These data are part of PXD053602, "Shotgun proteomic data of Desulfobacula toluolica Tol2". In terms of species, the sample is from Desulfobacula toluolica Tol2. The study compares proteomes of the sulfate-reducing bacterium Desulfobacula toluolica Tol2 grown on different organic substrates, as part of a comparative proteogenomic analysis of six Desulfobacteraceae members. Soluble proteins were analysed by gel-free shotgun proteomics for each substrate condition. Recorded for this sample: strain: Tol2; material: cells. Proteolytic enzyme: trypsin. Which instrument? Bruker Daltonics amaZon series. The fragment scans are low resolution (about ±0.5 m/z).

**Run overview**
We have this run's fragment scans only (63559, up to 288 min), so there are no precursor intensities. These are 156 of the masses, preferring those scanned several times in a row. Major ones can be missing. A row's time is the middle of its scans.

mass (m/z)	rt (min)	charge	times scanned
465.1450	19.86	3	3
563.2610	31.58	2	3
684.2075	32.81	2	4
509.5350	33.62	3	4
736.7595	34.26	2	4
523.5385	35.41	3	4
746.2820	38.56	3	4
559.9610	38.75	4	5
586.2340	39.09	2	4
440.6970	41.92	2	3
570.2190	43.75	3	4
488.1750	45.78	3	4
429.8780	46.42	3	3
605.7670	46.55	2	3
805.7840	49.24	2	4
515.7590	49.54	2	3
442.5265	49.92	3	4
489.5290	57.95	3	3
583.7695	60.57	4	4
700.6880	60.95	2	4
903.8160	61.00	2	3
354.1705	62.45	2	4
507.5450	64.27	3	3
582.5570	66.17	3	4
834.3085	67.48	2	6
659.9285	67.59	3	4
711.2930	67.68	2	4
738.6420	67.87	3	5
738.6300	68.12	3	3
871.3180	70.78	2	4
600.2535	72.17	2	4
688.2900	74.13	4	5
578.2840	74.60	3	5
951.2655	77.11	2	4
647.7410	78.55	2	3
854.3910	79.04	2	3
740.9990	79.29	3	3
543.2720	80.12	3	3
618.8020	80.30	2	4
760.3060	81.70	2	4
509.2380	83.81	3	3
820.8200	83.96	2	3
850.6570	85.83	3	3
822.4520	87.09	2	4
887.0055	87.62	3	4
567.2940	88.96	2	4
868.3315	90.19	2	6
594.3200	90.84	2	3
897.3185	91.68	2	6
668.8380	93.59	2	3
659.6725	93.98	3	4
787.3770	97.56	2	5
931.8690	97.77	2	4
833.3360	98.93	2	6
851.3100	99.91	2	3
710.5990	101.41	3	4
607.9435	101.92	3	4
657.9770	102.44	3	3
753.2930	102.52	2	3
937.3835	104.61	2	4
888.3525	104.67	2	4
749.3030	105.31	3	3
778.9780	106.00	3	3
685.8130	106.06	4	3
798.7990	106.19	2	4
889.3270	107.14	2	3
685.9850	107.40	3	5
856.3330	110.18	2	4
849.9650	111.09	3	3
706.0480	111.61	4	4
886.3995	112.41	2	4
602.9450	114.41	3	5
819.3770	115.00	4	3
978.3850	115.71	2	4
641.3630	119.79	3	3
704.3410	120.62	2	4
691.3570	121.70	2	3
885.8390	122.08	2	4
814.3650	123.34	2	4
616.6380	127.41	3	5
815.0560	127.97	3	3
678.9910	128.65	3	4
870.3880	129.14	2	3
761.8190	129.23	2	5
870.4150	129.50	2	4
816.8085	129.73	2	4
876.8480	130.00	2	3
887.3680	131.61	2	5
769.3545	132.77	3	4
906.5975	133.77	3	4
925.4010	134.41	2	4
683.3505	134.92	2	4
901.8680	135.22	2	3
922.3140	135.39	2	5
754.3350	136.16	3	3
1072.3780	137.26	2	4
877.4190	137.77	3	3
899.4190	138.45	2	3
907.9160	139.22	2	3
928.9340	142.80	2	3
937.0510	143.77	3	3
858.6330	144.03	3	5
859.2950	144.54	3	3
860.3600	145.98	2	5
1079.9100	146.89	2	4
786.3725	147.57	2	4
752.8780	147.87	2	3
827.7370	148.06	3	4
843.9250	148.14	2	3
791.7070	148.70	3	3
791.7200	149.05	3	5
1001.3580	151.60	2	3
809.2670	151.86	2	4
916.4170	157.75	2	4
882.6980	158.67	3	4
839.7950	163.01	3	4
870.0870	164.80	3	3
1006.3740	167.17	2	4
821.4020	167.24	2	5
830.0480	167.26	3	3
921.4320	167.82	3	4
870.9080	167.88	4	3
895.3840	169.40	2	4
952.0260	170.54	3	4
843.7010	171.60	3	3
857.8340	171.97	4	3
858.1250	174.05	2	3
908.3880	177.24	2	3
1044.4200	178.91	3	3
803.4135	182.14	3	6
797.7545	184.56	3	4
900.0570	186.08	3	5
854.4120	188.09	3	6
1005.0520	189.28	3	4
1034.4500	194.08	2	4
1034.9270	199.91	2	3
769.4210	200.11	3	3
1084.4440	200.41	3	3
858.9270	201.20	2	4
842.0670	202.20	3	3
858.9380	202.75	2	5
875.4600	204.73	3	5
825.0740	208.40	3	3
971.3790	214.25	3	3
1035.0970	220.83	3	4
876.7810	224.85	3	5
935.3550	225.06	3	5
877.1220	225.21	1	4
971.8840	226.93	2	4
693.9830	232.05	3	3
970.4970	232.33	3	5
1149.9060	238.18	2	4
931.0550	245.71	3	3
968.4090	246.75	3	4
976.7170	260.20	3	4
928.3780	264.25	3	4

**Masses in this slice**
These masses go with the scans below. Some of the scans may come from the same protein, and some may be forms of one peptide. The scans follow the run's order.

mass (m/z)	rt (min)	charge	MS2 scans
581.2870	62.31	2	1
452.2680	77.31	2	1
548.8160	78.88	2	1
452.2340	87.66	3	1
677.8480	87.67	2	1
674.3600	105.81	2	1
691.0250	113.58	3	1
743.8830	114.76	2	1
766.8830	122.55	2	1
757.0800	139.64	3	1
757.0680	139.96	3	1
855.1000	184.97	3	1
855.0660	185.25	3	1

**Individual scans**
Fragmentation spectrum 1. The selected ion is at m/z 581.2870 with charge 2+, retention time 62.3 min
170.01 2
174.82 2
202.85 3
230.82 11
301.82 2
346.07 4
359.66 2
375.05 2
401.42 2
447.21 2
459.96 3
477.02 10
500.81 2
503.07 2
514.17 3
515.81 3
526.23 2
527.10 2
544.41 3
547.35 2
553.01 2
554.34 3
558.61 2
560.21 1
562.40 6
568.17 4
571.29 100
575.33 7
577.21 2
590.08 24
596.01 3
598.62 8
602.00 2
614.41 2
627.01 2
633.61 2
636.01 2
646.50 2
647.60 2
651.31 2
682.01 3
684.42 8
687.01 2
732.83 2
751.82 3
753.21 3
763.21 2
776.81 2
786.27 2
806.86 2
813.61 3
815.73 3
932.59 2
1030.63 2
Matched peaks: 571.29 [y5] | 684.42 [y6 +I] | 230.82 [b2 +TE] | 346.07 [b3 +D] | 477.02 [b4 +M] | 590.08 [b5 +I] | 786.27 [b7 +PV] | 554.34 [y5-17]
Putative peptide: TEDMIPVAER with an M+1 precursor
Estimated confidence: 99%

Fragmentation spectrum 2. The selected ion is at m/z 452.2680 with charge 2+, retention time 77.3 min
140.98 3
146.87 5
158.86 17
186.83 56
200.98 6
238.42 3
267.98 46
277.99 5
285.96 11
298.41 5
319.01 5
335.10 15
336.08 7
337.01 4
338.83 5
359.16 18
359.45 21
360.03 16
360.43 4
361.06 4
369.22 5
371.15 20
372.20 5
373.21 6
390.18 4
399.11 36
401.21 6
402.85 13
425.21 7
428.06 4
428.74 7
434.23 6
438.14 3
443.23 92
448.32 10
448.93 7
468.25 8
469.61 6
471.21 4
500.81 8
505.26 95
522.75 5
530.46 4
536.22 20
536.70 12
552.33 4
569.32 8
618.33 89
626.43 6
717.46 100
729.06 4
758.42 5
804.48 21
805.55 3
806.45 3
Matched peaks: 277.99 [y2 +MK] | 335.10 [y3 +G] | 448.32 [y4 +L] | 505.26 [y5 +G] | 618.33 [y6 +I] | 717.46 [y7 +V] | 359.45 [y7^2] | 804.48 [y8 +S] | 402.85 [y8^2] | 186.83 [b2 +VS] | 285.96 [b3 +V] | 399.11 [b4 +I] | 569.32 [b6 +GL] | 626.43 [b7 +G] | 267.98 [b3-18] | 438.14 [b5-18] | 371.15 [a4] | 443.23 [precursor-18^2] | 805.55 [y8 isotope]
Putative peptide: VSVIGLGMK
Estimated confidence: 99%

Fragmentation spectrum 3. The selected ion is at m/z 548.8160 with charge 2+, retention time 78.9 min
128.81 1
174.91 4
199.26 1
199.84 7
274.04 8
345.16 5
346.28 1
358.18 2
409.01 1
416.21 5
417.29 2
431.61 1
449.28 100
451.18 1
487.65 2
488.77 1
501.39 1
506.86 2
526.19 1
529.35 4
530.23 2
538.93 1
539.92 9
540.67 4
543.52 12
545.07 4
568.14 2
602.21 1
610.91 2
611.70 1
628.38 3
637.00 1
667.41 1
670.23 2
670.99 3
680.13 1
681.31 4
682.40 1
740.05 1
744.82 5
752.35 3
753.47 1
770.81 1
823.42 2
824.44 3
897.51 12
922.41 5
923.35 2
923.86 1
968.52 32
Matched peaks: 274.04 [y2 +VR] | 345.16 [y3 +A] | 416.21 [y4 +A] | 529.35 [y5 +L] | 628.38 [y6 +V] | 897.51 [y9 +PGD] | 449.28 [y9^2] | 968.52 [y10 +A] | 568.14 [b7] | 681.31 [b8 +L] | 752.35 [b9 +A] | 823.42 [b10 +A] | 922.41 [b11 +V] | 539.92 [precursor-18^2] | 417.29 [y4 isotope] | 682.40 [b8 isotope] | 753.47 [b9 isotope] | 923.35 [b11 isotope]
Putative peptide: GAAPGDVLAAVR
Estimated confidence: 98%

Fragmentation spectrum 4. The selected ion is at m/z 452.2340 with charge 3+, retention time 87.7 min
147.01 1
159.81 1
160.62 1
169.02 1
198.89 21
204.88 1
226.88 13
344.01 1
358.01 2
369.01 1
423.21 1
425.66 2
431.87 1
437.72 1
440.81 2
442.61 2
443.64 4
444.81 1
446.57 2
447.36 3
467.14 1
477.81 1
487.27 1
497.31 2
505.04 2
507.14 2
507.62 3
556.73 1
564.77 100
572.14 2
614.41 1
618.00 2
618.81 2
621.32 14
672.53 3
Matched peaks: 507.62 [y8^2] | 564.77 [y9^2 +D] | 621.32 [y10^2 +I] | 226.88 [b2 +II] | 198.89 [a2]
Putative peptide: IIDYIADEFKK
Estimated confidence: 99%

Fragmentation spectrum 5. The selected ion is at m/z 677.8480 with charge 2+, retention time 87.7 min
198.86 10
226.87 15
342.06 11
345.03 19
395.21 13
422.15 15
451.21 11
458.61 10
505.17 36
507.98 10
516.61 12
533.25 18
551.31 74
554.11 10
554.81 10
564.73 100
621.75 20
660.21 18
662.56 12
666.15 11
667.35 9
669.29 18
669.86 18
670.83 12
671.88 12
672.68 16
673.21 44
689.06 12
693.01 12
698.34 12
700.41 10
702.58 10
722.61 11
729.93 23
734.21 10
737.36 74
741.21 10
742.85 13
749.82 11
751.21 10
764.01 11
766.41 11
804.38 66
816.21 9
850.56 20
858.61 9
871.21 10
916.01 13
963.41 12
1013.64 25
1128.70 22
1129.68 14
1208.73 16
Matched peaks: 422.15 [y3 +FKK] | 551.31 [y4 +E] | 666.15 [y5 +D] | 737.36 [y6 +A] | 850.56 [y7 +I] | 1013.64 [y8 +Y] | 1128.70 [y9 +D] | 564.73 [y9^2] | 342.06 [b3 +IID] | 505.17 [b4 +Y] | 804.38 [b7 +IAD] | 1208.73 [b10 +EFK] | 533.25 [y4-18] | 1129.68 [y9 isotope]
Putative peptide: IIDYIADEFKK
Estimated confidence: 99%

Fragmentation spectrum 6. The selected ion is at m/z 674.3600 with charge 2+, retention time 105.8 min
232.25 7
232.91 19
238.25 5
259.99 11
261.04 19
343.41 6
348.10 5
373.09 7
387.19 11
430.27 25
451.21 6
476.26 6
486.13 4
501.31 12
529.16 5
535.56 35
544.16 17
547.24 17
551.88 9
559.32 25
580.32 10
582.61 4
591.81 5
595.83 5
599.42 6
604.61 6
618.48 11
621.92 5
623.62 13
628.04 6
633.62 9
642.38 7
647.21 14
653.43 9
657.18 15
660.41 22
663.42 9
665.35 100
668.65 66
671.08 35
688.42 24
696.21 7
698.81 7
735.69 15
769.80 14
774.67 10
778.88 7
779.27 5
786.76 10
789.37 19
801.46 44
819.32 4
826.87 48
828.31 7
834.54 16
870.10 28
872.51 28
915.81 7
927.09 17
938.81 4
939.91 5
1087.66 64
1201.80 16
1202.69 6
Matched peaks: 430.27 [y4] | 559.32 [y5 +E] | 688.42 [y6 +E] | 801.46 [y7 +L] | 872.51 [y8 +A] | 1087.66 [y10 +SQ] | 261.04 [b2 +IF] | 348.10 [b3 +S] | 476.26 [b4 +Q] | 547.24 [b5 +A] | 660.41 [b6 +L] | 789.37 [b7 +E] | 529.16 [b5-18] | 642.38 [b6-18] | 665.35 [precursor-18^2]
Putative peptide: IFSQALEEGIIK
Estimated confidence: 99%

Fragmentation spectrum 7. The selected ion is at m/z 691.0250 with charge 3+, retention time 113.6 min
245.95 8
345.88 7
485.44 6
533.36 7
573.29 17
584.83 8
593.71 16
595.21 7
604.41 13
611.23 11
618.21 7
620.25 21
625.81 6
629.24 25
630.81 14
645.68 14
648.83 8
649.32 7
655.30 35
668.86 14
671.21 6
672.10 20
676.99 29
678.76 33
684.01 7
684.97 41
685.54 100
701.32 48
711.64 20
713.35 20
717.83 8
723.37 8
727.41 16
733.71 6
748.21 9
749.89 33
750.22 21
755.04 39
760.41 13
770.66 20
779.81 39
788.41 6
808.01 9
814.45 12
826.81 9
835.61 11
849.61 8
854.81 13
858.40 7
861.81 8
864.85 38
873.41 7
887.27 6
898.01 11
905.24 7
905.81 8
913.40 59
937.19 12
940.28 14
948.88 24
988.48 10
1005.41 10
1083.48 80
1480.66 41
Matched peaks: 245.95 [y2 +AR] | 573.29 [y5 +DLV] | 701.32 [y6 +Q] | 814.45 [y7 +I] | 1083.48 [y10 +PTA] | 887.27 [b7] | 988.48 [b8 +T] | 593.71 [b10^2 +PT] | 629.24 [b11^2 +A] | 749.89 [b13^2 +IQ] | 948.88 [b17^2] | 533.36 [y10-18^2] | 655.30 [b5-18] | 584.83 [b10-18^2] | 620.25 [b11-18^2] | 676.99 [b12-18^2] | 1480.66 [b13-18] | 854.81 [b15-18^2] | 913.40 [b16^2 or y16^2] | 684.97 [precursor-18^3]
Putative peptide: VFC[Carbamidomethyl]HEITTPTAIQDLVAR
Estimated confidence: 90%

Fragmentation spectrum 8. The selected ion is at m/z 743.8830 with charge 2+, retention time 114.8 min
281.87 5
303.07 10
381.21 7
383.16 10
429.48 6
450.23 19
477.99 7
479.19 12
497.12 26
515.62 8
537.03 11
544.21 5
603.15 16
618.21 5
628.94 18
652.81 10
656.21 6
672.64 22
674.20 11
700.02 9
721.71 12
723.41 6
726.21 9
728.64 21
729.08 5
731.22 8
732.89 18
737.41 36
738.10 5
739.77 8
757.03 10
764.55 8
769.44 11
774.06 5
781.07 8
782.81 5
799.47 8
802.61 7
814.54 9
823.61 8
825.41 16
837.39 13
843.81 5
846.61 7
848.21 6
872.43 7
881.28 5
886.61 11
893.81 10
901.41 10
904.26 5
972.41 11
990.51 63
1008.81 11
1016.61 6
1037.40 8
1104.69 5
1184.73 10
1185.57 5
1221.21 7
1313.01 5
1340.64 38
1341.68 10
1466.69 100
Matched peaks: 303.07 [y3 +GVK] | 450.23 [y4 +F] | 764.55 [y7 +NTV] | 990.51 [y9 +PE] | 1104.69 [y10 +N] | 652.81 [y12^2 +VT] | 383.16 [b4] | 497.12 [b5 +N] | 723.41 [b7 +PE] | 837.39 [b8 +N] | 1037.40 [b10 +TV] | 1340.64 [b13 +FGV] | 972.41 [y9-18] | 479.19 [b5-18] | 1341.68 [b13 isotope]
Putative peptide: [Gln->pyro-Glu]-QAVTNPENTVFGVK
Estimated confidence: 99%

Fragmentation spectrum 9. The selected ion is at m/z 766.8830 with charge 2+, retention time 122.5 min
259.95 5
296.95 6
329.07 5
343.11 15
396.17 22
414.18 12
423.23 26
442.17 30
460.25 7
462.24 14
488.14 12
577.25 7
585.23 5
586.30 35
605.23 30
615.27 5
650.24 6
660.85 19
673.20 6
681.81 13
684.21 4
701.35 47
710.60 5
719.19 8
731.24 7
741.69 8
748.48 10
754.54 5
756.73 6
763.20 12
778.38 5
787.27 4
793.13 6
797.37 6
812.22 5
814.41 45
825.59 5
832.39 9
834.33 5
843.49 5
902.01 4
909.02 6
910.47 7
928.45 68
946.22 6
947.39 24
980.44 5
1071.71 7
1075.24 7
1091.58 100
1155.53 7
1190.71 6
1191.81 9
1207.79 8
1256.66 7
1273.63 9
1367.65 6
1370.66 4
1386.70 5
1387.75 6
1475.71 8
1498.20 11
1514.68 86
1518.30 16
Matched peaks: 423.23 [y3 +YIK] | 586.30 [y4 +Y] | 701.35 [y5 +D] | 814.41 [y6 +L] | 928.45 [y7 +N] | 1091.58 [y8 +Y] | 1190.71 [y9 +V] | 681.81 [y11^2 +GD] | 343.11 [b4] | 442.17 [b5 +V] | 605.23 [b6 +Y] | 719.19 [b7 +N] | 832.39 [b8 +L] | 947.39 [b9 +D] | 1273.63 [b11 +YY] | 1386.70 [b12 +I] | 684.21 [y5-17] | 797.37 [y6-17] | 910.47 [y7-18] | 1256.66 [b11-17] | 414.18 [a5] | 577.25 [a6]
Putative peptide: LGGDVYNLDYYIK
Estimated confidence: 99%

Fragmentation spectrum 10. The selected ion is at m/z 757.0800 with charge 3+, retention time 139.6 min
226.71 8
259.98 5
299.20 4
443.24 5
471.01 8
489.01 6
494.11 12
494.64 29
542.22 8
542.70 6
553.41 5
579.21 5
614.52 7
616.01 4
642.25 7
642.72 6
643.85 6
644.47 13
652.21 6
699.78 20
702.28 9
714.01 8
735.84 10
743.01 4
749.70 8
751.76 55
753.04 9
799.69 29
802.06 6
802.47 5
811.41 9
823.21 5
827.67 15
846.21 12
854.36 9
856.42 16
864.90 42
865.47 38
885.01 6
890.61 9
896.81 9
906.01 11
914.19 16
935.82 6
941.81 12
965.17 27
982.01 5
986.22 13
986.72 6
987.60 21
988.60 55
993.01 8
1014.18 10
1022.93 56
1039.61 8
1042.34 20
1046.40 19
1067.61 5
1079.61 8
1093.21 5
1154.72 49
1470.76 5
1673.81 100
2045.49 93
Matched peaks: 259.98 [y2 +LK] | 890.61 [y8] | 987.60 [y9 +P] | 494.64 [y9^2] | 699.78 [y13^2] | 735.84 [y14^2 +A] | 799.69 [y15^2 +E] | 864.90 [y16^2 +E] | 914.19 [y17^2 +V] | 443.24 [b4] | 542.22 [b5 +V] | 1154.72 [b11] | 642.25 [b12^2 +K]
Putative peptide: ILDTVEEAIGIKPGETDLDLK
Estimated confidence: 99%

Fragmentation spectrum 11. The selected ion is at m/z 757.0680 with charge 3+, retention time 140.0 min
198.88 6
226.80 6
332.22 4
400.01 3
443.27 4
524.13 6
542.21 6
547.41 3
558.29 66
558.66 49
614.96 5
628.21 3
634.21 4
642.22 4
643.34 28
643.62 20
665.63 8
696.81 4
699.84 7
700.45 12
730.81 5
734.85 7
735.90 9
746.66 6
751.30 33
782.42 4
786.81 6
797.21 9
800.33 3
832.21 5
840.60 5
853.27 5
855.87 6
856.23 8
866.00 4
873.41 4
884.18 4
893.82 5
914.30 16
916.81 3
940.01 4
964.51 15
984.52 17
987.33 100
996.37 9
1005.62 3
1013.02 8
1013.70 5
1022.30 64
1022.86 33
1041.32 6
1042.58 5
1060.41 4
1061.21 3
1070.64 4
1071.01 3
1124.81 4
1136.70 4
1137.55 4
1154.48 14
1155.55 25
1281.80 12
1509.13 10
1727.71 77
The same precursor as scan 10 and at about the same time. Recurring here: scan 10's b4, b5, b11, y9, y13^2, y14^2 and y17^2.
Matched peaks: 987.33 [y9] | 558.29 [y10^2 +K] | 614.96 [y11^2 +I] | 699.84 [y13^2 +IG] | 735.90 [y14^2 +A] | 1727.71 [y16 +EE] | 914.30 [y17^2 +V] | 964.51 [y18^2 +T] | 1022.30 [y19^2 +D] | 443.27 [b4] | 542.21 [b5 +V] | 800.33 [b7 +EE] | 984.52 [b9 +AI] | 1041.32 [b10 +G] | 1154.48 [b11 +I] | 1005.62 [b19^2] | 634.21 [y12-18^2] | 1013.02 [y19-18^2] | 524.13 [b5-18] | 853.27 [b8-18] | 996.37 [b19-18^2] | 643.34 [y12^2 or y18^3] | 751.30 [precursor-18^3]
Putative peptide: ILDTVEEAIGIKPGETDLDLK
Estimated confidence: 99%

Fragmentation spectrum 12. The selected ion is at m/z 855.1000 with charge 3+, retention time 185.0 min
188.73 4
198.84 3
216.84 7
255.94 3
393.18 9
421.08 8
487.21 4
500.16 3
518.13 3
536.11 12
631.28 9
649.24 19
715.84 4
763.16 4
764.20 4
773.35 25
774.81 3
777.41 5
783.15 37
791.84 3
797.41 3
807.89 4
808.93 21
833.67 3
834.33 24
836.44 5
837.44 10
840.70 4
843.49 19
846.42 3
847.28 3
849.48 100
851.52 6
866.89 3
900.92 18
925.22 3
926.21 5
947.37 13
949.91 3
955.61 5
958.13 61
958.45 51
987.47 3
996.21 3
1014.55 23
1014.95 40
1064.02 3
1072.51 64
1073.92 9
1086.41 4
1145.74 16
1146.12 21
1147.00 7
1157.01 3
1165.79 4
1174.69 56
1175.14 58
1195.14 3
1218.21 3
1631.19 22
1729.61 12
Matched peaks: 487.21 [y8^2] | 715.84 [y12^2] | 773.35 [y13^2 +D] | 808.93 [y14^2 +A] | 900.92 [y16^2 +AL] | 958.13 [y17^2 +N] | 1014.95 [y18^2 +I] | 1072.51 [y19^2 +D] | 1145.74 [y20^2 +F] | 783.15 [y21^3 +G] | 421.08 [b4] | 536.11 [b5 +D] | 649.24 [b6 +I] | 763.16 [b7 +N] | 834.33 [b8 +A] | 947.37 [b9 +L] | 955.61 [y8-18] | 255.94 [b3-18] | 518.13 [b5-18] | 631.28 [b6-18] | 843.49 [b16-18^2] | 393.18 [a4]
Putative peptide: DTGFDINALADINETLEKEVMPK
Estimated confidence: 99%

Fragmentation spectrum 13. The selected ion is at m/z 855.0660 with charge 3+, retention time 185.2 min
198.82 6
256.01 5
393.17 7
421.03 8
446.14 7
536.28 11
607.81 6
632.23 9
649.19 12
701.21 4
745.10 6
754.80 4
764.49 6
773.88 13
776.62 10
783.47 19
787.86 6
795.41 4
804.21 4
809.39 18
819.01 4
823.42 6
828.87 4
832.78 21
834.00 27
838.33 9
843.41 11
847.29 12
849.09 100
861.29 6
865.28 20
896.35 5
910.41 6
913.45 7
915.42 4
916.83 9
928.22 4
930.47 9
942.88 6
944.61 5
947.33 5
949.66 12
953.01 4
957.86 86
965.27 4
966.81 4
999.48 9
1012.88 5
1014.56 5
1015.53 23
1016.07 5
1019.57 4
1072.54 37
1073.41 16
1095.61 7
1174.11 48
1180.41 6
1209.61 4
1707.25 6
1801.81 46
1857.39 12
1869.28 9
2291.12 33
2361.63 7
Same precursor as scan 12 and at about the same time. The peaks in common include that scan's b6, b8, b9, y14^2, y17^2, y18^2, y19^2 and y21^3.
Matched peaks: 773.88 [y13^2] | 809.39 [y14^2 +A] | 865.28 [y15^2 +L] | 957.86 [y17^2 +NA] | 1014.56 [y18^2 +I] | 1072.54 [y19^2 +D] | 1174.11 [y21^2 +GF] | 783.47 [y21^3] | 421.03 [b4] | 536.28 [b5 +D] | 649.19 [b6 +I] | 834.00 [b8 +NA] | 947.33 [b9 +L] | 916.83 [b17^2] | 764.49 [y13-18^2] | 256.01 [b3-18] | 632.23 [b6-17] | 930.47 [b9-17] | 393.17 [a4] | 843.41 [y7-17 or b16-18^2] | 849.09 [precursor-18^3]
Putative peptide: DTGFDINALADINETLEKEVMPK
Estimated confidence: 90%

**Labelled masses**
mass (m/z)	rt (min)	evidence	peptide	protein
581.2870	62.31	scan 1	TEDMIPVAER with an M+1 precursor	pycB
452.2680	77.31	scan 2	VSVIGLGMK	lysC
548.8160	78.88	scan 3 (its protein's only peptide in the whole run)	GAAPGDVLAAVR	qmoC (rests on one peptide)
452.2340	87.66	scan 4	IIDYIADEFKK	dnaK
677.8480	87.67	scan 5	IIDYIADEFKK	dnaK
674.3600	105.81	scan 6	IFSQALEEGIIK	leuC
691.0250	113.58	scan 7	VFC[Carbamidomethyl]HEITTPTAIQDLVAR	leuC
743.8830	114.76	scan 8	[Gln->pyro-Glu]-QAVTNPENTVFGVK	dnaK
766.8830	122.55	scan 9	LGGDVYNLDYYIK	pycB
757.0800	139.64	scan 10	ILDTVEEAIGIKPGETDLDLK	bamG
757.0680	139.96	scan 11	ILDTVEEAIGIKPGETDLDLK	bamG
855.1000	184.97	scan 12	DTGFDINALADINETLEKEVMPK	pycB
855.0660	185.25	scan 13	DTGFDINALADINETLEKEVMPK	pycB

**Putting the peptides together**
- Scans 1, 9, 12 and 13: 3 peptides of PycB: pyruvate carboxylase, subunit B (pycB, K0NAT6). These scans cover residues 46-55, 173-185 and 282-304 of its 672 residues.
- Scans 4, 5 and 8: 2 peptides of Chaperone protein DnaK (dnaK, K0NFN8). These scans cover residues 58-71 and 232-242 of its 636 residues.
- Scans 6 and 7: 2 peptides of 3-isopropylmalate dehydratase large subunit (leuC, K0NKG9). These scans cover residues 30-47 and 343-354 of its 428 residues.